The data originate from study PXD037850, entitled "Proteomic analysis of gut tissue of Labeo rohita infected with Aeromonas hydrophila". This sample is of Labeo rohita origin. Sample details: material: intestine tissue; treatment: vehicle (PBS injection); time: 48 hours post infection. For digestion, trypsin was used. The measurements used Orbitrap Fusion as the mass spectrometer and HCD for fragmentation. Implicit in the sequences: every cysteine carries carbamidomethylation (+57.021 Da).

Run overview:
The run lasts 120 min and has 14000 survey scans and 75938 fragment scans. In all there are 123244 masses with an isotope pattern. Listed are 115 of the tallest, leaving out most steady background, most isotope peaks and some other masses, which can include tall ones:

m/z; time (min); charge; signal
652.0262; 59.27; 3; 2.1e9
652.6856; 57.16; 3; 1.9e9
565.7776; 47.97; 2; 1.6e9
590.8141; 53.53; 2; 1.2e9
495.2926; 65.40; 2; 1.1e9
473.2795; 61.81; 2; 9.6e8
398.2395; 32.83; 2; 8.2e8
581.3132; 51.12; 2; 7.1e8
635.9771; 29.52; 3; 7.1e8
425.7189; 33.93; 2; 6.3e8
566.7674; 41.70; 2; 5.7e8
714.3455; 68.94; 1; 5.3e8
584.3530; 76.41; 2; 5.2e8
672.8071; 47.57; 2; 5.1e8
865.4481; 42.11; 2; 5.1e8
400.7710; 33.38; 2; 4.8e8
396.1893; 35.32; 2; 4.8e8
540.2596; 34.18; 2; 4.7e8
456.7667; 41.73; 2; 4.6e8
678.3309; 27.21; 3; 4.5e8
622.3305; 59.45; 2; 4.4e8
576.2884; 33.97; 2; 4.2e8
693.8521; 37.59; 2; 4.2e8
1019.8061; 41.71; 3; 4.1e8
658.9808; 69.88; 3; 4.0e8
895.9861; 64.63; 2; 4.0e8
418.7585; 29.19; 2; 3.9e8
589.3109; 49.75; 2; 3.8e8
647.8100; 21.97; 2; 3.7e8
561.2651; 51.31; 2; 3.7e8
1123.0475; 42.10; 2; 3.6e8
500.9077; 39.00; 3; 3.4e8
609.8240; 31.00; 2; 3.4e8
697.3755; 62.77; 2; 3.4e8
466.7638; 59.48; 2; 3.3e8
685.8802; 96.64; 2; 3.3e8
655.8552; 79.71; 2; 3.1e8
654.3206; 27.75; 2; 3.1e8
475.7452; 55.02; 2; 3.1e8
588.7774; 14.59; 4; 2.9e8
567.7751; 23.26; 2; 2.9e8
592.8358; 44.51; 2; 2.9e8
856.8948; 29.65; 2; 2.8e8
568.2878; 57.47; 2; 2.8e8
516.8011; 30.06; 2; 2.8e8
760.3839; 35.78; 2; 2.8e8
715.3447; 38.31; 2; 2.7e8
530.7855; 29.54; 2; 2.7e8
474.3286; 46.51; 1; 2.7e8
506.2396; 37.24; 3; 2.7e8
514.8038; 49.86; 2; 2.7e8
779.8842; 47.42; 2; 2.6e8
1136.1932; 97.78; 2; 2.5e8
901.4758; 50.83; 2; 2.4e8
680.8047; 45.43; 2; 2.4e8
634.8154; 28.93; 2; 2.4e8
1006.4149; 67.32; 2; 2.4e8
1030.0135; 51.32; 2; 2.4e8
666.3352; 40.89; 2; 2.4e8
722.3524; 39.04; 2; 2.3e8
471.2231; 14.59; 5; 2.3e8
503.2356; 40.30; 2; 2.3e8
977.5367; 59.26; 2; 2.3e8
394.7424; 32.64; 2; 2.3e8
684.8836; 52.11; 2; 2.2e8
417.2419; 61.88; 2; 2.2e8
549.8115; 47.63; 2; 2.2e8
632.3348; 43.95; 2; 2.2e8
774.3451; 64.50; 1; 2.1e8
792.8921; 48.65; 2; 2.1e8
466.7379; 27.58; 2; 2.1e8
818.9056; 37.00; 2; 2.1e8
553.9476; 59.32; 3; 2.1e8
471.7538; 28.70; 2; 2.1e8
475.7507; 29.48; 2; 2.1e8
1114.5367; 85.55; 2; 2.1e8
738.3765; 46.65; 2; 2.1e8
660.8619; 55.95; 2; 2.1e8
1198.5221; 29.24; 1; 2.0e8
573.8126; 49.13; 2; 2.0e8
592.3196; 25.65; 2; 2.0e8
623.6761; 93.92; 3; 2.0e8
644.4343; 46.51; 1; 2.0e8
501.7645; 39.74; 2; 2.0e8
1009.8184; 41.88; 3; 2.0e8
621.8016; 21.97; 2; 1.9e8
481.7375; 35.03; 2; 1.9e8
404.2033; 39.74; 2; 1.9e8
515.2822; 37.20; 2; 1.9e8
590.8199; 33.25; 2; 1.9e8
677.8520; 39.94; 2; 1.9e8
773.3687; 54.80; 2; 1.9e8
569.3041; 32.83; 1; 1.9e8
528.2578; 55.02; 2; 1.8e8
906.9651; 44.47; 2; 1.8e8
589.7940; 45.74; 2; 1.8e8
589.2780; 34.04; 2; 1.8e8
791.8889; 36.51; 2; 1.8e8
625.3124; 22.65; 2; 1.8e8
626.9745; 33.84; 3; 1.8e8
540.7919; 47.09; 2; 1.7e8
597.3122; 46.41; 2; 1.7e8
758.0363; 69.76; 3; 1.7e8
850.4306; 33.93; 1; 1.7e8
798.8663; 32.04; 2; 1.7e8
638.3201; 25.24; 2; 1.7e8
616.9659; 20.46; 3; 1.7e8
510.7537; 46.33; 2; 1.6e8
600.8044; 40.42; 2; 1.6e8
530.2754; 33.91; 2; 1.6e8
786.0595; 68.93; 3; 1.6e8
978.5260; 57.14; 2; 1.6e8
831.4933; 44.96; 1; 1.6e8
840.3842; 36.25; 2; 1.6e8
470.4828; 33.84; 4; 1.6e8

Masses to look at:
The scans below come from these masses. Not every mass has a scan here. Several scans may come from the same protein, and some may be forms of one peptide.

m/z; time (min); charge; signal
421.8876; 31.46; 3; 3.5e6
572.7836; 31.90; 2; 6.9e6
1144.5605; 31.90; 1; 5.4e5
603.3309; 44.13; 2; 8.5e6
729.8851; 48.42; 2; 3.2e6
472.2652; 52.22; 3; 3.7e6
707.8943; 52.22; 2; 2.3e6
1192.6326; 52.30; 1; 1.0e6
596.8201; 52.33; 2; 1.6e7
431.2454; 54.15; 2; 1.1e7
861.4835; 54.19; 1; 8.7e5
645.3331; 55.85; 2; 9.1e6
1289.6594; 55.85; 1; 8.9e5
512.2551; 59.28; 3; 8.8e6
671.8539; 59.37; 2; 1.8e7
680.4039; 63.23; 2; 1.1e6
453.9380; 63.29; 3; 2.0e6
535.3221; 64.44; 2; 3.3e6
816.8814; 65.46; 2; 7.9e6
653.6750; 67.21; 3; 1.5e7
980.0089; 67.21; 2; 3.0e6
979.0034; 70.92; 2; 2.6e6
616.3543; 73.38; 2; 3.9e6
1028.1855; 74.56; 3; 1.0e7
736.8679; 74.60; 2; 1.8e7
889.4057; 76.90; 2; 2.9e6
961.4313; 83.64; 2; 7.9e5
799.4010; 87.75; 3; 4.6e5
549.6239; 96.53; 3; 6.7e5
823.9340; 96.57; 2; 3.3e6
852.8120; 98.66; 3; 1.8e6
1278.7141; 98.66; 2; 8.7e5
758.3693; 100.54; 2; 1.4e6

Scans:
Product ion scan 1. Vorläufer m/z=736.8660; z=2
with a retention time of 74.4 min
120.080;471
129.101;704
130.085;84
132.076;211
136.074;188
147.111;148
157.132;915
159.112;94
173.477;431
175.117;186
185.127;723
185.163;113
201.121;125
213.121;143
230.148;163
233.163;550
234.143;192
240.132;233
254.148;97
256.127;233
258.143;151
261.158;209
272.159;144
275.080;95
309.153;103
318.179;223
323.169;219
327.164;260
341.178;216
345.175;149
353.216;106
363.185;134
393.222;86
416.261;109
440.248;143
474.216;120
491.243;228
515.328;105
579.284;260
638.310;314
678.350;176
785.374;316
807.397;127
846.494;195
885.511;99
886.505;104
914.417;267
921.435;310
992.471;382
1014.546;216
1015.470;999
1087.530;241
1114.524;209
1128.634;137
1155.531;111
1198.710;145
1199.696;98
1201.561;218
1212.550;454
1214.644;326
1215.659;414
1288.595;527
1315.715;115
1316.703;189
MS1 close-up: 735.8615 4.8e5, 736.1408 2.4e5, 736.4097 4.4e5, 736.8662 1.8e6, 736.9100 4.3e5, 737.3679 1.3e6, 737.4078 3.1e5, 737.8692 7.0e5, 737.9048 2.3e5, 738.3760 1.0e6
Candidate peptides:
- ALSSVTEFFQESK (0.99)
Source protein: Collagen alpha-6(VI) chain (H4Q32_017381, A0ABQ8LZM1)
Explained peaks:
ion	m/z
imm(F)	120.080
y_1-H2O	129.101
y_1-NH3	130.085
y_1	147.111
a_2	157.132
b_2	185.127
internal LS	201.121
y_2	234.143
b_3-H2O	254.148
b_3	272.159
b_4-H2O	341.178
y_3-H2O	345.175
y_3	363.185
b_5-H2O	440.248
y_4-NH3	474.216
y_4	491.243
y_5	638.310
y_6	785.374
y_7	914.417
y_8	1015.470
y_9	1114.524
y_10	1201.561
y_11	1288.595

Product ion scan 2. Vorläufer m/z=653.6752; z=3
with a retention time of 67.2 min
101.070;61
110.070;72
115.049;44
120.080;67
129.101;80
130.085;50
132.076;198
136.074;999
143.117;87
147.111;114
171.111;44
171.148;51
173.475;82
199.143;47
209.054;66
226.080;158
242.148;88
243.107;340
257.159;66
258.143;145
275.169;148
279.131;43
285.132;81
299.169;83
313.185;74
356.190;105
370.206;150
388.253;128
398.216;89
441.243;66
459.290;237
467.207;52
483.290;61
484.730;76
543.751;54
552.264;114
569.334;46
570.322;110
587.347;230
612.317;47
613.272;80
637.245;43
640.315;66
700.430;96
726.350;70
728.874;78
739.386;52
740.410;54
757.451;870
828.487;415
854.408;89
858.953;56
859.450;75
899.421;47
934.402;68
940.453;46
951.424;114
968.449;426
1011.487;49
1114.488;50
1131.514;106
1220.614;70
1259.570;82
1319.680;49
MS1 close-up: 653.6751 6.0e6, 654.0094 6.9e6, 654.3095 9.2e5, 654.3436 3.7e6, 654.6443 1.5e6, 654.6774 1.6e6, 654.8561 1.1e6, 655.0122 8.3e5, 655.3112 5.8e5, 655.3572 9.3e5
Candidate peptides:
- NQIFHVDNYAGLQALQK (0.99)
Source protein: Collagen alpha-6(VI) chain (H4Q32_017381, A0ABQ8LZM1)
Explained peaks:
ion	m/z
imm(Q)	101.070
imm(H)	110.070
imm(F)	120.080
y_1-H2O	129.101
y_1-NH3	130.085
imm(Y)	136.074
internal GL-CO	143.117
y_1	147.111
internal GL	171.111
b_2-NH3	226.080
internal QI	242.148
b_2	243.107
y_2-H2O	257.159
y_2-NH3	258.143
y_2	275.169
internal FH	285.132
internal GLQ	299.169
internal LQA	313.185
b_3	356.190
internal AGLQ	370.206
y_3	388.253
internal IFH	398.216
internal QALQ	441.243
y_4	459.290
b_8(2+)	484.730
y_5-NH3	570.322
y_5	587.347
a_5	612.317
b_5	640.315
y_6	700.430
y_13(2+)	728.874
b_6	739.386
y_7	757.451
y_8	828.487
b_7	854.408
y_15(2+)	858.953
y_15(2+)+i	859.450
a_8	940.453
b_8-NH3	951.424
b_8	968.449
b_9-NH3	1114.488
b_9	1131.514
y_11	1220.614
b_11	1259.570
y_12	1319.680

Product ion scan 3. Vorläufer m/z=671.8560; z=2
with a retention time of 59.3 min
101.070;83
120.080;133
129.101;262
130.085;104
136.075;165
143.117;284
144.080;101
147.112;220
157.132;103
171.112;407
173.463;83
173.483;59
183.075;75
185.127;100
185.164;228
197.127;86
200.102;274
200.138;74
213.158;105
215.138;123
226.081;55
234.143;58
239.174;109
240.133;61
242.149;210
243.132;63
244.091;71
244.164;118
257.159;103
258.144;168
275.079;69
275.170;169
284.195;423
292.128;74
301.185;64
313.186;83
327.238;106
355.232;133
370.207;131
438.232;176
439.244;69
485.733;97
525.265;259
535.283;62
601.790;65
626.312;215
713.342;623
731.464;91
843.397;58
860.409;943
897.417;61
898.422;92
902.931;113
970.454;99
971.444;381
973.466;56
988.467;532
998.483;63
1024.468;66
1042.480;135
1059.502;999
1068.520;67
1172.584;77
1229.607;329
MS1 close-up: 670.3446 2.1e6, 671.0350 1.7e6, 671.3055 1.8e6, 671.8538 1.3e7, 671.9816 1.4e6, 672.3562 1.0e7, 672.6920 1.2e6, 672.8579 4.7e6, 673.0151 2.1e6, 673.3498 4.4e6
Candidate peptides:
- IGIAQFSTSYQK (0.99)
Source protein: Collagen alpha-6(VI) chain (H4Q32_017381, A0ABQ8LZM1)
Explained peaks:
ion	m/z
imm(Q)	101.070
imm(F)	120.080
y_1-H2O	129.101
y_1-NH3	130.085
imm(Y)	136.075
a_2	143.117
y_1	147.112
internal IA-CO	157.132
b_2	171.112
internal IA	185.127
internal AQ	200.102
internal GIA	242.149
y_2-H2O	257.159
y_2-NH3	258.144
y_2	275.170
b_3	284.195
internal YQ	292.128
internal IAQ	313.186
a_4	327.238
b_4	355.232
internal GIAQ	370.207
y_3	438.232
y_8-H2O(2+)	485.733
y_4	525.265
y_5	626.312
y_6	713.342
y_7	860.409
y_8-H2O	970.454
y_8-NH3	971.444
y_8	988.467
y_9-NH3	1042.480
y_9	1059.502
b_10	1068.520
y_10	1172.584
y_11	1229.607

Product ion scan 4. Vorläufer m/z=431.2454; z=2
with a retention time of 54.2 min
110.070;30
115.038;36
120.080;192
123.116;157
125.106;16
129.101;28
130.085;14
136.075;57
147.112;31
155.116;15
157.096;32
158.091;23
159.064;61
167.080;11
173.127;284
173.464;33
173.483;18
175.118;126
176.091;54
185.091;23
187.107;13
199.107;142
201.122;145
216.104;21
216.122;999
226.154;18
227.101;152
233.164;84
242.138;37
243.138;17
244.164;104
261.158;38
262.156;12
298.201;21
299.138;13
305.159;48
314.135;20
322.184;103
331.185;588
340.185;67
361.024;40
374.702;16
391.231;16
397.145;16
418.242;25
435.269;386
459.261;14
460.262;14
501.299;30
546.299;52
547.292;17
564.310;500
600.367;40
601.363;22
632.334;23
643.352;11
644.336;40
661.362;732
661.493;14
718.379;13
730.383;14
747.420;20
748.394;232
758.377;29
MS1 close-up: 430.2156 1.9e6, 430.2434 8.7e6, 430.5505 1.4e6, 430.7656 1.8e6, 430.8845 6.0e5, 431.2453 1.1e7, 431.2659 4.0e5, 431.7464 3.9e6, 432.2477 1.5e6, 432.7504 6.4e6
Candidate peptides:
- ISPELFR (0.99)
Source protein: Collagen alpha-6(VI) chain (H4Q32_017381, A0ABQ8LZM1)
Explained peaks:
ion	m/z
imm(F)	120.080
internal SP-CO	157.096
y_1-NH3	158.091
internal SP-H2O	167.080
a_2	173.127
y_1	175.118
internal SP	185.091
internal PE-CO	199.107
b_2	201.122
internal PE	227.101
internal LF-CO	233.164
internal LF	261.158
y_2-NH3	305.159
internal SPE	314.135
y_2	322.184
y_5(2+)	331.185
internal PEL	340.185
y_6(2+)	374.702
y_3-NH3	418.242
y_3	435.269
y_4-H2O	546.299
y_4	564.310
y_5-H2O	643.352
y_5-NH3	644.336
y_5	661.362
y_6-H2O	730.383
y_6	748.394

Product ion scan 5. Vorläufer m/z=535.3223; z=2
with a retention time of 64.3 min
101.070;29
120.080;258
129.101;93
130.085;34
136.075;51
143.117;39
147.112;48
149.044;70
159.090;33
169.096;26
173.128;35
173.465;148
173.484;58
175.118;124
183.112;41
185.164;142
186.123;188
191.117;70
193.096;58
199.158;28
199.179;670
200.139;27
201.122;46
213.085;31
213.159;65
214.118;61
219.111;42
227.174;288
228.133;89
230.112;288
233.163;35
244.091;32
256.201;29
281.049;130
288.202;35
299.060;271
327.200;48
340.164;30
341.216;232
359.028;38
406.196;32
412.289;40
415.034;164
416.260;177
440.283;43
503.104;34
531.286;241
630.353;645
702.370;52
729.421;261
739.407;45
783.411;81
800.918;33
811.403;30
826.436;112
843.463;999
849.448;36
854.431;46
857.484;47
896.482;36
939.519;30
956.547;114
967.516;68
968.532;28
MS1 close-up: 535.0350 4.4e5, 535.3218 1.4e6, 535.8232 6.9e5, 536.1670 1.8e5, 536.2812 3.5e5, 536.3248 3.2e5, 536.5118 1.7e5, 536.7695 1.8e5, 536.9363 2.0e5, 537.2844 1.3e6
Candidate peptides:
- LLNVVDQLR (0.99)
Source protein: Collagen alpha-6(VI) chain (H4Q32_017381, A0ABQ8LZM1)
Explained peaks:
ion	m/z
imm(Q)	101.070
y_1	175.118
internal NV-CO	186.123
a_2	199.179
internal LN-CO	200.139
internal NV	214.118
b_2	227.174
internal LN	228.133
internal DQ	244.091
y_2	288.202
internal LNV	327.200
b_3	341.216
a_4	412.289
y_3	416.260
b_4	440.283
y_4	531.286
y_5	630.353
y_6	729.421
y_7-NH3	826.436
y_7	843.463
y_8-NH3	939.519
y_8	956.547

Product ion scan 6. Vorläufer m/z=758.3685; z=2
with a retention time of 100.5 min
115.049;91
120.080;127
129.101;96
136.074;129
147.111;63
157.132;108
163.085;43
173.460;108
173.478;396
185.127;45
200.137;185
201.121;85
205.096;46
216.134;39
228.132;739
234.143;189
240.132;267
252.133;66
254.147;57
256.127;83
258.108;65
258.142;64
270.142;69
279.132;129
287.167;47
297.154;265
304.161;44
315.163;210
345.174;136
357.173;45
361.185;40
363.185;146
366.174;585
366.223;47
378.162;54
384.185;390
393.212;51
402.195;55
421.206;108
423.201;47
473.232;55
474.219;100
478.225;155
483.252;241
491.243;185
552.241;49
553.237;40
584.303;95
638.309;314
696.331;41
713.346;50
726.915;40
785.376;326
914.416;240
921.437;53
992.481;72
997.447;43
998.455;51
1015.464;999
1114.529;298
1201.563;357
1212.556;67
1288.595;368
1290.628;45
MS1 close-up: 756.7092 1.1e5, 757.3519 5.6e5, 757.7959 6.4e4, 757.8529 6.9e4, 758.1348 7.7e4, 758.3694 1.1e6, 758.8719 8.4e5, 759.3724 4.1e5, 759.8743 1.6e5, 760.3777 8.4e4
Compared with scan 1, this peptide measures about 43.01 Da heavier. The peaks in common include scan 1's y_4, y_5, y_6, y_7, y_8, y_9, y_10 and y_11. Moved by the same mass: that scan's b_2 to 228.132, b_3 to 315.163.
Candidate peptides:
- [Carbamyl]-ALSSVTEFFQESK (0.90)
Source protein: Collagen alpha-6(VI) chain (H4Q32_017381, A0ABQ8LZM1)
Explained peaks:
ion	m/z
b_1	115.049
imm(F)	120.080
y_1-H2O	129.101
y_1	147.111
a_2	200.137
internal LS	201.121
y_2-H2O	216.134
b_2	228.132
y_2	234.143
internal QE	258.108
a_3	287.167
b_3-H2O	297.154
b_3	315.163
y_3-H2O	345.174
y_3	363.185
internal TEF	378.162
b_4-H2O	384.185
b_4	402.195
internal FFQ	423.201
y_4-H2O	473.232
y_4-NH3	474.219
b_5-H2O	483.252
y_4	491.243
internal EFFQ	552.241
b_6-H2O	584.303
y_5	638.309
b_7-H2O	713.346
y_6	785.376
y_7	914.416
y_8-H2O	997.447
y_8-H2O+i	998.455
y_8	1015.464
y_9	1114.529
y_10	1201.563
y_11	1288.595

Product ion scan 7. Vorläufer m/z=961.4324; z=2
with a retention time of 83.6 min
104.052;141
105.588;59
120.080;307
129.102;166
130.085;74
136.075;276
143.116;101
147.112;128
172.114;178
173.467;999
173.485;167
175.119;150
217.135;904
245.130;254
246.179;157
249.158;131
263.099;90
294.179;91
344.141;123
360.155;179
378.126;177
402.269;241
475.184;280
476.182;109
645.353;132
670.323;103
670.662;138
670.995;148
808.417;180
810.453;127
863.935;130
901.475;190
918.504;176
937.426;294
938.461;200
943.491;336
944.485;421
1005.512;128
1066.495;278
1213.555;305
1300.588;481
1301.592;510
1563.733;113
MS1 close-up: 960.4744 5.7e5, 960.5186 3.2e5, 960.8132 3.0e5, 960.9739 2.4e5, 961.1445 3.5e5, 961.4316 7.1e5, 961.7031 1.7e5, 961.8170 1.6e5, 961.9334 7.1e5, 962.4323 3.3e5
Candidate peptides:
- MLDDFSFEEYNEGVVK (0.99)
Source protein: Collagen alpha-6(VI) chain (H4Q32_017381, A0ABQ8LZM1)
Explained peaks:
ion	m/z
imm(M)	104.052
imm(F)	120.080
y_1-H2O	129.102
y_1-NH3	130.085
imm(Y)	136.075
y_1	147.112
a_2	217.135
b_2	245.130
y_2	246.179
internal DF	263.099
internal LDD	344.141
b_3	360.155
internal DDF	378.126
y_4	402.269
b_4	475.184
y_6	645.353
y_7	808.417
y_9	1066.495
y_10	1213.555
y_11	1300.588
y_11+i	1301.592

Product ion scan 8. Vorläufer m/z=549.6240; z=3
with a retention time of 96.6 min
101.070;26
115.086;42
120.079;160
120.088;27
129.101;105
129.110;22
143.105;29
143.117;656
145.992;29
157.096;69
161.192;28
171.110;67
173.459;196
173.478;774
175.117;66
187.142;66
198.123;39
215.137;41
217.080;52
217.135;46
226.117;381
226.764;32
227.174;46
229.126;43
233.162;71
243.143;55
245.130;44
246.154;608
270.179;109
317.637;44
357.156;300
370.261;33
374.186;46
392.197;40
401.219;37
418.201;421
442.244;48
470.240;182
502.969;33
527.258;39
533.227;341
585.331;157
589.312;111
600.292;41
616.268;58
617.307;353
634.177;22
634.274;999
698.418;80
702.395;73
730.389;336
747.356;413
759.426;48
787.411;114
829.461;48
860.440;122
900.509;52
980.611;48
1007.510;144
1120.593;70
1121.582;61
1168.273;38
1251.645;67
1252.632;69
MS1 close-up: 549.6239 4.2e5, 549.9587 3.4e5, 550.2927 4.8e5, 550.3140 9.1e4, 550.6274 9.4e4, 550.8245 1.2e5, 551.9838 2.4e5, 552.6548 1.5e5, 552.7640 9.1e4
Candidate peptides:
- GIPQMLFIITDGDAR (0.99)
Source protein: Collagen alpha-6(VI) chain (H4Q32_017381, A0ABQ8LZM1)
Explained peaks:
ion	m/z
imm(Q)	101.070
imm(F)	120.079
a_2	143.117
b_2	171.110
y_1	175.117
internal IT-CO	187.142
internal PQ-CO	198.123
internal IT	215.137
internal TD	217.080
internal ML-CO	217.135
internal PQ	226.117
internal II	227.174
y_2-NH3	229.126
internal ML	245.130
y_2	246.154
y_6(2+)	317.637
internal PQM	357.156
y_7(2+)	374.186
internal MLF	392.197
y_4	418.201
internal IPQM	470.240
b_5	527.258
y_5	533.227
y_6-H2O	616.268
y_11-H2O(2+)	617.307
y_6	634.274
internal PQMLFI	730.389
y_7	747.356
b_7	787.411
y_8	860.440
y_9	1007.510
y_10	1120.593

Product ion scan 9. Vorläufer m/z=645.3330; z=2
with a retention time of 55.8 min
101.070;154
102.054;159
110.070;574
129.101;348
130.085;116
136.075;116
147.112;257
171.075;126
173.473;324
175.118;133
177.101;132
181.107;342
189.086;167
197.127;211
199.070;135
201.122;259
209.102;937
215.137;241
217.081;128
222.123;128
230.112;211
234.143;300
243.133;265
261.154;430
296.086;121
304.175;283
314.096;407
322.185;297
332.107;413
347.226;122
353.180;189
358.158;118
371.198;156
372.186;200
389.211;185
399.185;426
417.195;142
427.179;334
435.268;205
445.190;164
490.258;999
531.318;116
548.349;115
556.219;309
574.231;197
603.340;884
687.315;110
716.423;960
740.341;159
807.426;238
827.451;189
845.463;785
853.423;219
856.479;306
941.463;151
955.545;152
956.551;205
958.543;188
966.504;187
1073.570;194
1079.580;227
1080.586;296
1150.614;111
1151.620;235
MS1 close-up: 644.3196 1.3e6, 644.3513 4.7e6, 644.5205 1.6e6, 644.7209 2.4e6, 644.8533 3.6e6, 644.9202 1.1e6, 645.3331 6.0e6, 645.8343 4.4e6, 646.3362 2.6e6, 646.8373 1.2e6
Candidate peptides:
- ESDLEIITQNK (0.99)
Source protein: Collagen alpha-6(VI) chain (H4Q32_017381, A0ABQ8LZM1)
Explained peaks:
ion	m/z
imm(Q)	101.070
a_1	102.054
y_1-H2O	129.101
y_1-NH3	130.085
y_1	147.112
a_2	189.086
internal IT-H2O	197.127
b_2-H2O	199.070
internal IT	215.137
b_2	217.081
internal TQ	230.112
internal LE	243.133
y_2	261.154
b_3-H2O	314.096
b_3	332.107
internal DLE	358.158
y_3-H2O	371.198
y_3-NH3	372.186
y_3	389.211
a_4	417.195
b_4-H2O	427.179
b_4	445.190
y_4	490.258
b_5-H2O	556.219
b_5	574.231
y_5	603.340
b_6	687.315
y_6	716.423
y_7-H2O	827.451
y_7	845.463
y_8	958.543
y_9	1073.570
Likely also present: HALIIYDDLSK (2+, m/z 644.35): b_2 209.102, y_2 234.143, b_3 322.185, y_3 347.226, b_4 435.268, b_5 548.349, y_6 740.341, y_7 853.423, b_8 941.463, y_8 966.504

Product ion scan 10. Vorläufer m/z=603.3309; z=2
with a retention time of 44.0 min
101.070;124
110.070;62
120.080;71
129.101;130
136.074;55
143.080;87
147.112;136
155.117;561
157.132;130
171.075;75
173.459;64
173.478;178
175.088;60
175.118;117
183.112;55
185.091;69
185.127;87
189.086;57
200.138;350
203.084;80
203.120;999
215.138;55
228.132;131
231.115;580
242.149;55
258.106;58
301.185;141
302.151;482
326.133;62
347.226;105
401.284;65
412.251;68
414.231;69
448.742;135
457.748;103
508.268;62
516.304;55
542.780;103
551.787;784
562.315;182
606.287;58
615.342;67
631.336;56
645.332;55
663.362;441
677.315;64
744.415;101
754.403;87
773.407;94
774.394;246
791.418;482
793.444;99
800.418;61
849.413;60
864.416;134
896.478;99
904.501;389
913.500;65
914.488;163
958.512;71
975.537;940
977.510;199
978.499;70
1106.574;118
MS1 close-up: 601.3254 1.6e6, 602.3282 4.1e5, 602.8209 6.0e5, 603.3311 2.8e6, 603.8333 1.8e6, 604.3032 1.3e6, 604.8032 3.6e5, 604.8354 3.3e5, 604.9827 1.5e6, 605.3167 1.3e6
Candidate peptides:
- VMALQTSQSLK (0.99)
Source protein: Collagen alpha-6(VI) chain (H4Q32_017381, A0ABQ8LZM1)
Explained peaks:
ion	m/z
imm(Q)	101.070
y_1-H2O	129.101
y_1	147.112
internal AL-CO	157.132
internal TS-H2O	171.075
internal MA-CO	175.088
internal AL	185.127
internal TS	189.086
internal MA	203.084
a_2	203.120
b_2	231.115
internal LQ	242.149
b_3	302.151
y_3	347.226
internal ALQT	414.231
y_5	562.315
y_6	663.362
y_7-H2O	773.407
y_7-NH3	774.394
y_7	791.418
y_8	904.501
y_9-NH3	958.512
y_9	975.537
y_10	1106.574

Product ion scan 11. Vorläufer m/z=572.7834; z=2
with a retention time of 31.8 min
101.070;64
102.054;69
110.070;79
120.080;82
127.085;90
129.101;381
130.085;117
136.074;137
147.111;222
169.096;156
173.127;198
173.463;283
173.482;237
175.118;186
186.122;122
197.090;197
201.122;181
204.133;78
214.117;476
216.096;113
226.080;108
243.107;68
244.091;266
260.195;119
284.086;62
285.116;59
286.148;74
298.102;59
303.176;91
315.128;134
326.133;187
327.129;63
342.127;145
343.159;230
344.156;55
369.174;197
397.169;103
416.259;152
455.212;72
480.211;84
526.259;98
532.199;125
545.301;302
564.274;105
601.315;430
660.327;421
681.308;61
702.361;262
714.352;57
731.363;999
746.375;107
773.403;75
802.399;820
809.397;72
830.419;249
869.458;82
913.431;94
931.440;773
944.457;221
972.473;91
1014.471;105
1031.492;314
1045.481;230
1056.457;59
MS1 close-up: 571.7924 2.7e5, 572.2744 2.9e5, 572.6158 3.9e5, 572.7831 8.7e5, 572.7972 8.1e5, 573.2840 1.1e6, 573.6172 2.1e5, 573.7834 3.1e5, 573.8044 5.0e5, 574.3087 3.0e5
Candidate peptides:
- VNEAADELQR (0.99)
Source protein: Collagen alpha-6(VI) chain (H4Q32_017381, A0ABQ8LZM1)
Explained peaks:
ion	m/z
imm(Q)	101.070
imm(E)	102.054
y_1	175.118
a_2	186.122
b_2-NH3	197.090
b_2	214.117
internal NE-CO	216.096
internal NE-H2O	226.080
internal NE	244.091
y_2-NH3	286.148
y_2	303.176
internal NEA	315.128
b_3-NH3	326.133
b_3	343.159
b_4-NH3	397.169
y_3	416.259
y_4	545.301
y_5	660.327
y_6	731.363
y_7	802.399
y_8-H2O	913.431
y_8	931.440
y_9	1045.481

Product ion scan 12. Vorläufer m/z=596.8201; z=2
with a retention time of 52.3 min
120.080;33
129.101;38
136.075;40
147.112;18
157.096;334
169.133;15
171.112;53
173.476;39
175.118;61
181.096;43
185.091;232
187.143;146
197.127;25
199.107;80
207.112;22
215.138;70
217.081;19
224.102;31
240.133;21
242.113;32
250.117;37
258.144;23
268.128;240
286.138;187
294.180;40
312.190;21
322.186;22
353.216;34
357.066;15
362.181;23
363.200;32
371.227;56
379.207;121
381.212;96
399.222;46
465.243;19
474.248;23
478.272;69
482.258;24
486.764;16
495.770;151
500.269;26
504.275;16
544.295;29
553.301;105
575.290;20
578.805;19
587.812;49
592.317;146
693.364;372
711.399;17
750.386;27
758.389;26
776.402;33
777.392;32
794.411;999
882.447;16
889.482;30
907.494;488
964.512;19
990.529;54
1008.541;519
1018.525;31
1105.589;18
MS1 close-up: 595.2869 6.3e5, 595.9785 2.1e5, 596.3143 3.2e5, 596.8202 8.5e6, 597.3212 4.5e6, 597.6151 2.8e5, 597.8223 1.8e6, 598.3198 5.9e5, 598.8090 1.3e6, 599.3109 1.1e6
Candidate peptides:
- SPTLTTNVGFR (0.99)
Source protein: Collagen alpha-6(VI) chain (H4Q32_017381, A0ABQ8LZM1)
Explained peaks:
ion	m/z
imm(F)	120.080
a_2	157.096
internal PT-CO	171.112
y_1	175.118
internal PT-H2O	181.096
b_2	185.091
internal TL-CO	187.143
internal TL-H2O	197.127
internal PT	199.107
internal TL	215.138
a_3	258.144
b_3-H2O	268.128
b_3	286.138
internal PTL-H2O	294.180
internal PTL	312.190
y_2	322.186
y_3-NH3	362.181
a_4	371.227
y_3	379.207
b_4-H2O	381.212
b_4	399.222
y_4	478.272
b_5-H2O	482.258
y_9-H2O(2+)	495.770
b_5	500.269
y_10-H2O(2+)	544.295
y_10(2+)	553.301
y_5-NH3	575.290
prec-H2O(2+)	587.812
y_5	592.317
y_6	693.364
y_7-H2O	776.402
y_7-NH3	777.392
y_7	794.411
y_8-H2O	889.482
y_8	907.494
y_9-H2O	990.529
y_9	1008.541
y_10	1105.589

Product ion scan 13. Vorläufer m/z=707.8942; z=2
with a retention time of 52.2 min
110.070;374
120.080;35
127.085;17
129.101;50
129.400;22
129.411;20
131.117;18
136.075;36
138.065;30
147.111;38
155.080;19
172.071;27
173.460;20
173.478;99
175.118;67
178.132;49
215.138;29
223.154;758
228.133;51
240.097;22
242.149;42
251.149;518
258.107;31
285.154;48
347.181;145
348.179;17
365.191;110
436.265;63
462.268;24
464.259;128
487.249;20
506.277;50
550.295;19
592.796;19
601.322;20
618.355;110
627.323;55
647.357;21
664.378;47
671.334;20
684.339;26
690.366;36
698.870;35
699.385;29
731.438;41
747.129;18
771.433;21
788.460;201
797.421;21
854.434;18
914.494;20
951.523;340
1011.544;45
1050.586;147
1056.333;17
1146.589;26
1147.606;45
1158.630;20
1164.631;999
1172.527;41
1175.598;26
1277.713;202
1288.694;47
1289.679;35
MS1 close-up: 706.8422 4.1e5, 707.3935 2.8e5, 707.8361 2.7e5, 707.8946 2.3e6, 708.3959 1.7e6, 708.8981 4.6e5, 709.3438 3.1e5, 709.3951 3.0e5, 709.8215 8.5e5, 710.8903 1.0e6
Candidate peptides:
- HINVYGIGVSTVR (0.99)
Source protein: Collagen alpha-6(VI) chain (H4Q32_017381, A0ABQ8LZM1)
Explained peaks:
ion	m/z
imm(H)	110.070
imm(Y)	136.075
y_1	175.118
a_2	223.154
internal IN	228.133
b_2	251.149
b_3-H2O	347.181
b_3	365.191
a_4	436.265
y_4	462.268
b_4	464.259
y_6-NH3	601.322
y_6	618.355
b_5	627.323
b_6	684.339
y_7	731.438
y_8-NH3	771.433
y_8	788.460
b_7	797.421
y_9	951.523
y_10	1050.586
y_11-NH3	1147.606
y_11	1164.631
y_12	1277.713

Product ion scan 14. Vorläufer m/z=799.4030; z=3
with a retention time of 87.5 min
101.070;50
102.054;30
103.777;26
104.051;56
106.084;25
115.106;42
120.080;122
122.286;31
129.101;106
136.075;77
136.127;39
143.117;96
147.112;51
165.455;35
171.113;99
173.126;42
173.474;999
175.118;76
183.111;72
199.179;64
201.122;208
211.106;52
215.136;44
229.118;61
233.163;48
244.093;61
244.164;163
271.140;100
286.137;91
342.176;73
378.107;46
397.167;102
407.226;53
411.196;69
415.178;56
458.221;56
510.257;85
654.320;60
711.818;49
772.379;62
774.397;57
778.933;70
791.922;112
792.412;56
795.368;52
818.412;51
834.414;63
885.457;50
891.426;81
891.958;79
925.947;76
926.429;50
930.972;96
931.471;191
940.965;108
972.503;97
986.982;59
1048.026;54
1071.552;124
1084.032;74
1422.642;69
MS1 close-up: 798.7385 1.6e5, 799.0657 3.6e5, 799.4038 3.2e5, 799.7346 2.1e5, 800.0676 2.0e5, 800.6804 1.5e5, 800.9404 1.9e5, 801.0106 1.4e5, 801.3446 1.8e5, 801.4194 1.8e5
Candidate peptides:
- EVADVVFLVDGSESIKEESWR selected as M+2 (0.90)
Source protein: Collagen alpha-6(VI) chain (H4Q32_017381, A0ABQ8LZM1)
Explained peaks:
ion	m/z
a_1	102.054
imm(F)	120.080
y_1	175.118
a_2	201.122
b_2-H2O	211.106
b_2	229.118
internal VAD	286.137
b_4-H2O	397.167
b_4	415.178
y_11(2+)	654.320
y_12(2+)	711.818
y_6	834.414
y_15(2+)	891.426
y_16(2+)	940.965
y_18(2+)	1048.026
y_12	1422.642

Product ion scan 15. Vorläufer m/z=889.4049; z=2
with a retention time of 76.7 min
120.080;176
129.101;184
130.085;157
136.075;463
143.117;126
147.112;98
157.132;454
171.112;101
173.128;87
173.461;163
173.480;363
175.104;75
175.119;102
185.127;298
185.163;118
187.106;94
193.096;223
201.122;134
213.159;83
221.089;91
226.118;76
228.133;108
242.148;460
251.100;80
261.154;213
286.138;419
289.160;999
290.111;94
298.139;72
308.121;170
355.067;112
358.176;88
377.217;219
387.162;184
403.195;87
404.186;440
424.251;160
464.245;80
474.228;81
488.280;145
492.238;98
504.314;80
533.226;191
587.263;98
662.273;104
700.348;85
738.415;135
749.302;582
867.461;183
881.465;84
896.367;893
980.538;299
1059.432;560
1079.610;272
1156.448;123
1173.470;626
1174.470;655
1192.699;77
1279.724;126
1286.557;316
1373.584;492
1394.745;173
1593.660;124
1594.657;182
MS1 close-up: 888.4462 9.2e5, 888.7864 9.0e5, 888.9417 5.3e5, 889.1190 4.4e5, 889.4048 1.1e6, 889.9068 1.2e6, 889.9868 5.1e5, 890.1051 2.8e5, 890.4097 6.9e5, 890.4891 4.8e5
Candidate peptides:
- ALGYSLNYFSEEN[Deamidated]GGR (0.99)
Source protein: Collagen alpha-6(VI) chain (H4Q32_017381, A0ABQ8LZM1)
Explained peaks:
ion	m/z
imm(F)	120.080
imm(Y)	136.075
internal LG-CO	143.117
a_2	157.132
internal LG	171.112
internal SL-CO	173.128
y_1	175.119
b_2	185.127
internal GY-CO	193.096
internal SL	201.122
internal GY	221.089
internal LN	228.133
b_3	242.148
internal YS	251.100
y_3	289.160
internal GYS-H2O	290.111
internal GYS	308.121
y_4-NH3	387.162
y_4	404.186
a_5	464.245
b_5-H2O	474.228
b_5	492.238
y_5	533.226
y_6	662.273
y_7	749.302
y_8	896.367
y_9	1059.432
y_10-NH3	1156.448
y_10	1173.470
y_10+i	1174.470
y_11	1286.557
y_12	1373.584
y_14	1593.660
y_14+i	1594.657

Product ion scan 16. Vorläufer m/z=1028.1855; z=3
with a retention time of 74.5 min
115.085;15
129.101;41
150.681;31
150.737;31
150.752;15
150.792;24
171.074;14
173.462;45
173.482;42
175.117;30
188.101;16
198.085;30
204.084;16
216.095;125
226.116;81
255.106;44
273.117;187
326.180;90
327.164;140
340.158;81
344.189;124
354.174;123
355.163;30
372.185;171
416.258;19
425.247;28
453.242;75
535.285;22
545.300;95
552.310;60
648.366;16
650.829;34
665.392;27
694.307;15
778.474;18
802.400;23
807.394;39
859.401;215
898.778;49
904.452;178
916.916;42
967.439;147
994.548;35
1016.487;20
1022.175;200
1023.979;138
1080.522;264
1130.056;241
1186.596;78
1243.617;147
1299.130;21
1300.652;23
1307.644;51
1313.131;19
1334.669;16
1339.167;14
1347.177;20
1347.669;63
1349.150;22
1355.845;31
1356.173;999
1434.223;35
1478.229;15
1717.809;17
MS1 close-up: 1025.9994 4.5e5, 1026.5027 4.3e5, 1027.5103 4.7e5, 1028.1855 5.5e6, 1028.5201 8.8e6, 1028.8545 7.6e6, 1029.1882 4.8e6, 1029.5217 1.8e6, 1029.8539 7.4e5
Relative to scan 11, the neutral mass is about 1937.98 Da heavier. The peaks in common include that scan's y_1, y_3, y_4 and y_7.
Candidate peptides:
- QSGVPQNLVLITDGASSDRVNEAADELQR (0.99)
Source protein: Collagen alpha-6(VI) chain (H4Q32_017381, A0ABQ8LZM1)
Explained peaks:
ion	m/z
y_1	175.117
a_2	188.101
b_2-H2O	198.085
b_2	216.095
internal PQ	226.116
b_3-H2O	255.106
b_3	273.117
internal PQN	340.158
a_4	344.189
b_4-H2O	354.174
b_4	372.185
y_3	416.258
internal PQNL	453.242
y_4	545.300
internal PQNLV	552.310
y_11(2+)	650.829
internal PQNLVL	665.392
b_7-NH3	694.307
y_7	802.400
b_8-NH3	807.394
y_16(2+)	859.401
y_17(2+)	916.916
y_18(2+)	967.439
prec-H2O(3+)	1022.175
y_19(2+)	1023.979
y_20(2+)	1080.522
y_21(2+)	1130.056
y_22(2+)	1186.596
y_23(2+)	1243.617
y_24-NH3(2+)	1299.130
y_11	1300.652
y_24(2+)	1307.644
y_25-H2O(2+)	1347.177
y_25-NH3(2+)	1347.669
y_25(2+)	1356.173
y_27(2+)	1434.223
y_16	1717.809

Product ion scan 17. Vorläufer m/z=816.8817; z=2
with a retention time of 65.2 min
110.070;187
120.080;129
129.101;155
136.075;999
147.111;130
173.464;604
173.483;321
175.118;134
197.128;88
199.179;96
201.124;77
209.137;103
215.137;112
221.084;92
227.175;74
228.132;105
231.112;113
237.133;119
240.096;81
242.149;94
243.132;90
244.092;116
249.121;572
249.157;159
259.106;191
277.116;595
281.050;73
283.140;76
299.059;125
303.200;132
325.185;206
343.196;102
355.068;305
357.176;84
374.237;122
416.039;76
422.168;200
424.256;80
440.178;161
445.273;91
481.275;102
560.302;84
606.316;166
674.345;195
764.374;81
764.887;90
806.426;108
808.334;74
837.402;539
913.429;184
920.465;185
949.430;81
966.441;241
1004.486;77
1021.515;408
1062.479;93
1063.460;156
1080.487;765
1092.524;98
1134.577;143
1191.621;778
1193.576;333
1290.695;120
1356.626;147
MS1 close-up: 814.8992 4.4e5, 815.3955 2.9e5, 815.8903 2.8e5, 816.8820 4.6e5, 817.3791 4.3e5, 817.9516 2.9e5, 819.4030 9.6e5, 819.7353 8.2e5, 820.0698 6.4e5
Candidate peptides:
- EFYLNEYNDAAGVK (0.99)
Source protein: Collagen alpha-6(VI) chain (H4Q32_017381, A0ABQ8LZM1)
Explained peaks:
ion	m/z
imm(F)	120.080
y_1-H2O	129.101
imm(Y)	136.075
y_1	147.111
internal LN	228.132
internal NE	244.092
a_2	249.121
b_2-H2O	259.106
b_2	277.116
y_3	303.200
internal LNE	357.176
y_4	374.237
b_3-H2O	422.168
b_3	440.178
y_5	445.273
y_6	560.302
y_7	674.345
y_8	837.402
y_9	966.441
y_10-H2O	1062.479
y_10-NH3	1063.460
y_10	1080.487
y_11	1193.576
y_12	1356.626

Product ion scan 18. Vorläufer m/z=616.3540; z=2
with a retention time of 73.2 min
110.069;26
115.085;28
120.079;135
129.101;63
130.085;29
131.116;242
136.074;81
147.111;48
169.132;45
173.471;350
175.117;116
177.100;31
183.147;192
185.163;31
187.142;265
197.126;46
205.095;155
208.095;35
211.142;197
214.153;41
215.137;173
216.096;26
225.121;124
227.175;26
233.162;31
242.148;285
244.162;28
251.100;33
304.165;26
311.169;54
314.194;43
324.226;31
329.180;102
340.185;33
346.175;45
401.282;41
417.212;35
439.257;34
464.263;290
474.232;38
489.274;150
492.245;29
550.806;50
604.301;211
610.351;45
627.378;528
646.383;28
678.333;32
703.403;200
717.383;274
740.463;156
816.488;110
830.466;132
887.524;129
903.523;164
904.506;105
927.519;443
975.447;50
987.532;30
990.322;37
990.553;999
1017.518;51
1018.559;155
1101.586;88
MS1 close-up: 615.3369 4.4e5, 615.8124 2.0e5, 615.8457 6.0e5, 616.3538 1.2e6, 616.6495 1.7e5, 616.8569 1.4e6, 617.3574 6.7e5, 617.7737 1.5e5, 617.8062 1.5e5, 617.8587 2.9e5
Candidate peptides:
- LQSYLPEIIR (0.95)
Source protein: Collagen alpha-6(VI) chain (H4Q32_017381, A0ABQ8LZM1)
Explained peaks:
ion	m/z
imm(Y)	136.074
y_1	175.117
a_2	214.153
b_2-NH3	225.121
b_2	242.148
b_3-H2O	311.169
y_5(2+)	314.194
b_3	329.180
internal LPE	340.185
y_3	401.282
b_4-H2O	474.232
b_4	492.245
y_9-H2O(2+)	550.806
y_5-NH3	610.351
y_5	627.378
y_6	740.463
y_7	903.523
y_8	990.553
y_9-NH3	1101.586
Likely also present: TLMALGSIAVTR (2+, m/z 616.86): b_2 215.137, b_3 346.175, b_4 417.212, y_6 646.383, y_7 703.403, y_8 816.488, y_9 887.524, y_10 1018.559

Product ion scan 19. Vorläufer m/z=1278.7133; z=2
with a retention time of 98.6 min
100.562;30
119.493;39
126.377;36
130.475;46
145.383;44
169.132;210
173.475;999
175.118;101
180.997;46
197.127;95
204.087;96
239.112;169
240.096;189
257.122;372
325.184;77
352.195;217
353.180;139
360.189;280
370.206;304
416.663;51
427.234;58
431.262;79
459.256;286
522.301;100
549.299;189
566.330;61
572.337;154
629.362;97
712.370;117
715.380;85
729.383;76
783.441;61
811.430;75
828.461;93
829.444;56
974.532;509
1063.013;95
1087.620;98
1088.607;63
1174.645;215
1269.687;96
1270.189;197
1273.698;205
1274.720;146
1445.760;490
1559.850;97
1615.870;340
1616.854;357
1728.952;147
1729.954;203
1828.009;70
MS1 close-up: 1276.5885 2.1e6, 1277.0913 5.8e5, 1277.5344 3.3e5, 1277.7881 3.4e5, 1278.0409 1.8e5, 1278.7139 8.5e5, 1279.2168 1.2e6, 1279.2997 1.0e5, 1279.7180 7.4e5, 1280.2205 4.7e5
Candidate peptides:
- QQIPVYVIGIGDVSLPQLNYIAR (0.99)
Source protein: Collagen alpha-6(VI) chain (H4Q32_017381, A0ABQ8LZM1)
Explained peaks:
ion	m/z
internal PV-CO	169.132
y_1	175.118
internal PV	197.127
b_2-H2O	239.112
b_2-NH3	240.096
b_2	257.122
b_3-H2O	352.195
b_3-NH3	353.180
internal PVY	360.189
b_3	370.206
internal PVYV	459.256
y_4	522.301
b_5-NH3	549.299
b_5	566.330
internal PVYVI	572.337
internal PVYVIG	629.362
b_6-NH3	712.370
b_6	729.383
b_7-NH3	811.430
b_7	828.461
y_8	974.532
y_9	1087.620
y_10	1174.645
prec-H2O(2+)	1269.687
prec-NH3(2+)	1270.189
y_11	1273.698
y_13	1445.760
y_15	1615.870
y_16	1728.952
y_16+i	1729.954
y_17	1828.009

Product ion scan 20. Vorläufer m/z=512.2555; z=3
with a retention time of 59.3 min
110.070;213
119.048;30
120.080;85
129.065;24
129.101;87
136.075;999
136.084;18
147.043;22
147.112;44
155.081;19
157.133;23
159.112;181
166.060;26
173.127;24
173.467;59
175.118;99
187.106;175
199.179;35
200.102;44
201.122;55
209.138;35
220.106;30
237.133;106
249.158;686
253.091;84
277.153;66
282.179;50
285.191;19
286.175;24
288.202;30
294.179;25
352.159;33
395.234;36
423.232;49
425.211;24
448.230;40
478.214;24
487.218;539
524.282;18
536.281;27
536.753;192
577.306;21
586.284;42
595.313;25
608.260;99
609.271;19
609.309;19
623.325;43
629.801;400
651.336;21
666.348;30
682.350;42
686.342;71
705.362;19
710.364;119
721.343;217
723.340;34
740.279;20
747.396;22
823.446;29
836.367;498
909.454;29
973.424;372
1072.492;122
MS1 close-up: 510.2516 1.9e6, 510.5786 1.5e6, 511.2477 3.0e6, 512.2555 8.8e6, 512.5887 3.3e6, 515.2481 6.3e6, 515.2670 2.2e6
Candidate peptides:
- YISVVHDLCCIR (0.99)
Source protein: Collagen alpha-6(VI) chain (H4Q32_017381, A0ABQ8LZM1)
Explained peaks:
ion	m/z
imm(H)	110.070
imm(Y)	136.075
internal SV-CO	159.112
internal IS-CO	173.127
y_1	175.118
internal SV	187.106
internal IS	201.122
internal VH-CO	209.138
internal VH	237.133
a_2	249.158
internal HD	253.091
b_2	277.153
internal SVV	286.175
y_2	288.202
internal VHD	352.159
internal SVVH	423.232
y_3	448.230
y_7-H2O(2+)	478.214
y_7(2+)	487.218
y_8(2+)	536.753
y_9(2+)	586.284
y_4	608.260
y_10(2+)	629.801
y_11(2+)	686.342
y_5	721.343
y_6	836.367
y_7	973.424
y_8	1072.492

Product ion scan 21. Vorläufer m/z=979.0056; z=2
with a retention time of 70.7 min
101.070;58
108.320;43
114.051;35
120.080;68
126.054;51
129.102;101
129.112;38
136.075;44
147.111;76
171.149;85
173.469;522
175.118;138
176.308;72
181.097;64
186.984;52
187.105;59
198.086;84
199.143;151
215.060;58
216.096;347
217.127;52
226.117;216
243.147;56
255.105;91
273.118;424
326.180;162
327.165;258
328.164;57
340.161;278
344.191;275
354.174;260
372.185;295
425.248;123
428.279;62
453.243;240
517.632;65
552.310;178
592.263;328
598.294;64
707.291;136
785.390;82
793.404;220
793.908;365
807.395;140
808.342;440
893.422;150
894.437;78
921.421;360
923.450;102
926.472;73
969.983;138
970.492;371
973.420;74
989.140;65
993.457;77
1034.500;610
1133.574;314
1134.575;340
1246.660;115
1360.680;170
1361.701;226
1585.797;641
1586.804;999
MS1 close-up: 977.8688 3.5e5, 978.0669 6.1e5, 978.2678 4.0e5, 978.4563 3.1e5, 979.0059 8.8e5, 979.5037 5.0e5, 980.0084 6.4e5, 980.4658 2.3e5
Compared with scan 16, this peptide measures about 1125.54 Da lighter. Shared peaks include that scan's b_2, b_3, b_4 and y_1. Moved by the same mass, divided by the ion's charge: scan 16's y_16 to 592.263 (y_6 here), y_25(2+) to 793.404 (y_15(2+) here).
Candidate peptides:
- QSGVPQNLVLITDGASSDR (0.99)
Source protein: Collagen alpha-6(VI) chain (H4Q32_017381, A0ABQ8LZM1)
Explained peaks:
ion	m/z
a_1	101.070
imm(R)	129.112
y_1	175.118
b_2-H2O	198.086
b_2	216.096
internal PQ	226.117
b_3-H2O	255.105
b_3	273.118
internal PQN	340.161
a_4	344.191
b_4-H2O	354.174
b_4	372.185
internal PQNL	453.243
internal PQNLV	552.310
y_6	592.263
y_7	707.291
y_15(2+)	793.404
y_15(2+)+i	793.908
b_8-NH3	807.395
y_8	808.342
y_9	921.421
prec-H2O(2+)	969.983
prec-NH3(2+)	970.492
y_10	1034.500
y_11	1133.574
y_11+i	1134.575
y_12	1246.660
y_13	1360.680
y_15	1585.797
y_15+i	1586.804

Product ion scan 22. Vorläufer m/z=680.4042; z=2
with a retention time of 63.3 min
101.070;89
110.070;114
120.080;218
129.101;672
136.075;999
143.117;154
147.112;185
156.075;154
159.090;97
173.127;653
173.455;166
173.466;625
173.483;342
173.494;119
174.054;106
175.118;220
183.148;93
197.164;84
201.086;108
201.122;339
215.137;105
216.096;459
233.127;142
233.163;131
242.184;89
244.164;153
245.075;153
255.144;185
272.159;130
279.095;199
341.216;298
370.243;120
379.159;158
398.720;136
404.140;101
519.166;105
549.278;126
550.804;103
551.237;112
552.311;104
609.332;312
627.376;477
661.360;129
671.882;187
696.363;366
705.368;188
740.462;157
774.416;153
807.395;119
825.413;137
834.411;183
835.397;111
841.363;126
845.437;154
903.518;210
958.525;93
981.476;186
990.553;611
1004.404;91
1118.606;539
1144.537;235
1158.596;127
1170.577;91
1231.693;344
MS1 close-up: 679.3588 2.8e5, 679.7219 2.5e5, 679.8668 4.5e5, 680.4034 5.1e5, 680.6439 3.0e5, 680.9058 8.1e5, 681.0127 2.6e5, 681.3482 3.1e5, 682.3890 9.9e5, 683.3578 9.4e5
Relative to scan 18, this peptide measures about 128.10 Da heavier. The peaks in common include that scan's y_1, y_5, y_6, y_7 and y_8. Shifted by that mass: scan 18's b_2 to 370.243 (b_3 here).
Candidate peptides:
- KLQSYLPEIIR (0.99)
Source protein: Collagen alpha-6(VI) chain (H4Q32_017381, A0ABQ8LZM1)
Explained peaks:
ion	m/z
imm(Q)	101.070
imm(Y)	136.075
y_1	175.118
b_2	242.184
b_3	370.243
internal QSY	379.159
y_9-H2O(2+)	550.804
y_5	627.376
prec-NH3(2+)	671.882
y_6	740.462
y_7	903.518
y_8	990.553
y_9	1118.606
y_10	1231.693
Likely also present: SIAELANTLNNAK (2+, m/z 679.87): y_1 147.112, b_2 201.122, b_3 272.159, y_8 845.437, y_9 958.525, y_11 1158.596

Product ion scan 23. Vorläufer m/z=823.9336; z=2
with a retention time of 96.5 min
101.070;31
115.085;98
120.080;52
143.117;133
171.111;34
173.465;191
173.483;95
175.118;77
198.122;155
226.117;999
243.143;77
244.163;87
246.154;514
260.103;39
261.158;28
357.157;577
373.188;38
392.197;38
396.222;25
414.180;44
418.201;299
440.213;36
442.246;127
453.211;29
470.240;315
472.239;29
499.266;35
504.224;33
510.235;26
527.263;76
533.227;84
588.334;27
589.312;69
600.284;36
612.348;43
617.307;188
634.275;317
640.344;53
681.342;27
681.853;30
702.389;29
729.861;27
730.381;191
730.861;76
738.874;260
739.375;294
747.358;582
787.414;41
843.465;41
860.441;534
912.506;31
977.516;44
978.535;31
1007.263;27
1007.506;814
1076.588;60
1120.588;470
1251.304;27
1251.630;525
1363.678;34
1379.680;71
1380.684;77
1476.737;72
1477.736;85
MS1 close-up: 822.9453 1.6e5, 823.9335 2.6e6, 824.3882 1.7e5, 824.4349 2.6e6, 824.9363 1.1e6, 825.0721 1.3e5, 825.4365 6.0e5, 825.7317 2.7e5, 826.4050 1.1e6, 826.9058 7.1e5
The same neutral mass as scan 8, in a different charge state and at about the same time. The peaks in common include that scan's y_2, y_4, y_5, y_6, y_7, y_8, y_9 and y_10.
Candidate peptides:
- GIPQMLFIITDGDAR (0.99)
Source protein: Collagen alpha-6(VI) chain (H4Q32_017381, A0ABQ8LZM1)
Explained peaks:
ion	m/z
imm(Q)	101.070
imm(F)	120.080
a_2	143.117
b_2	171.111
y_1	175.118
internal PQ-CO	198.122
internal PQ	226.117
y_2	246.154
internal QM	260.103
internal LF	261.158
internal PQM	357.157
internal QML	373.188
internal MLF	392.197
b_4	396.222
y_4	418.201
internal IPQM	470.240
a_5	499.266
b_5-NH3	510.235
b_5	527.263
y_5	533.227
a_6	612.348
internal PQMLF	617.307
y_6	634.275
b_6	640.344
y_12-H2O(2+)	681.342
y_13-H2O(2+)	729.861
y_13(2+)	738.874
y_13(2+)+i	739.375
y_7	747.358
b_7	787.414
y_8	860.441
y_9	1007.506
y_10	1120.588
y_11	1251.630
y_12	1379.680
y_12+i	1380.684
y_13	1476.737
y_13+i	1477.736

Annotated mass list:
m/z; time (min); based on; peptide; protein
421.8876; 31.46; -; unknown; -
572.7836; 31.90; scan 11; VNEAADELQR; Collagen alpha-6(VI) chain (A0ABQ8LZM1)
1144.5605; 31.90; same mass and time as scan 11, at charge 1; VNEAADELQR; Collagen alpha-6(VI) chain (A0ABQ8LZM1)
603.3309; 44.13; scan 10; VMALQTSQSLK; Collagen alpha-6(VI) chain (A0ABQ8LZM1)
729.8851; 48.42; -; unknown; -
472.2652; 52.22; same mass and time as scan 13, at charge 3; HINVYGIGVSTVR; Collagen alpha-6(VI) chain (A0ABQ8LZM1)
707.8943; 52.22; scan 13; HINVYGIGVSTVR; Collagen alpha-6(VI) chain (A0ABQ8LZM1)
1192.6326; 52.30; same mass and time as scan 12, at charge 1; SPTLTTNVGFR; Collagen alpha-6(VI) chain (A0ABQ8LZM1)
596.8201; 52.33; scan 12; SPTLTTNVGFR; Collagen alpha-6(VI) chain (A0ABQ8LZM1)
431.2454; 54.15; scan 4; ISPELFR; Collagen alpha-6(VI) chain (A0ABQ8LZM1)
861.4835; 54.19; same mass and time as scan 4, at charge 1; ISPELFR; Collagen alpha-6(VI) chain (A0ABQ8LZM1)
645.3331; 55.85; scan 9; ESDLEIITQNK; Collagen alpha-6(VI) chain (A0ABQ8LZM1)
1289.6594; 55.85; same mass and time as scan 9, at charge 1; ESDLEIITQNK; Collagen alpha-6(VI) chain (A0ABQ8LZM1)
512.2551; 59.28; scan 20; YISVVHDLCCIR; Collagen alpha-6(VI) chain (A0ABQ8LZM1)
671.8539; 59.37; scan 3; IGIAQFSTSYQK; Collagen alpha-6(VI) chain (A0ABQ8LZM1)
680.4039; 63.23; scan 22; KLQSYLPEIIR; Collagen alpha-6(VI) chain (A0ABQ8LZM1)
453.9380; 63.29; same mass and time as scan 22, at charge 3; KLQSYLPEIIR; Collagen alpha-6(VI) chain (A0ABQ8LZM1)
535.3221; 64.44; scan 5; LLNVVDQLR; Collagen alpha-6(VI) chain (A0ABQ8LZM1)
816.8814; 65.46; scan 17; EFYLNEYNDAAGVK; Collagen alpha-6(VI) chain (A0ABQ8LZM1)
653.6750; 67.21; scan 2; NQIFHVDNYAGLQALQK; Collagen alpha-6(VI) chain (A0ABQ8LZM1)
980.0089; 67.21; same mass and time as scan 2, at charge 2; NQIFHVDNYAGLQALQK; Collagen alpha-6(VI) chain (A0ABQ8LZM1)
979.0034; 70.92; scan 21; QSGVPQNLVLITDGASSDR; Collagen alpha-6(VI) chain (A0ABQ8LZM1)
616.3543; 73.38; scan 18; LQSYLPEIIR; Collagen alpha-6(VI) chain (A0ABQ8LZM1)
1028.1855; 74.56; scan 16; QSGVPQNLVLITDGASSDRVNEAADELQR; Collagen alpha-6(VI) chain (A0ABQ8LZM1)
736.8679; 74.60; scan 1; ALSSVTEFFQESK; Collagen alpha-6(VI) chain (A0ABQ8LZM1)
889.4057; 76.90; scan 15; ALGYSLNYFSEEN[Deamidated]GGR; Collagen alpha-6(VI) chain (A0ABQ8LZM1)
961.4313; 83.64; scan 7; MLDDFSFEEYNEGVVK; Collagen alpha-6(VI) chain (A0ABQ8LZM1)
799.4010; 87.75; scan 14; EVADVVFLVDGSESIKEESWR selected as M+2; Collagen alpha-6(VI) chain (A0ABQ8LZM1)
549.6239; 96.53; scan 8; GIPQMLFIITDGDAR; Collagen alpha-6(VI) chain (A0ABQ8LZM1)
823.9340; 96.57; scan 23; GIPQMLFIITDGDAR; Collagen alpha-6(VI) chain (A0ABQ8LZM1)
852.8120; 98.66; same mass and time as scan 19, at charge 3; QQIPVYVIGIGDVSLPQLNYIAR; Collagen alpha-6(VI) chain (A0ABQ8LZM1)
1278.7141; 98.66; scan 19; QQIPVYVIGIGDVSLPQLNYIAR; Collagen alpha-6(VI) chain (A0ABQ8LZM1)
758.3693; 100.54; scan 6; [Carbamyl]-ALSSVTEFFQESK; Collagen alpha-6(VI) chain (A0ABQ8LZM1)

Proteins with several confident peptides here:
- Scans 1, 2, 3, 4, 5, 6, 7, 8, 9, 10, 11, 12, 13, 14, 15, 16, 17, 18, 19, 20, 21, 22 and 23: 21 peptides of Collagen alpha-6(VI) chain (H4Q32_017381, A0ABQ8LZM1). These scans cover residues 1002-1017, 1021-1035, 1051-1091, 1108-1128, 1134-1175, 1193-1205, 1210-1261, 1323-1356, 1364-1379 and 1381-1391 of its 2437 residues.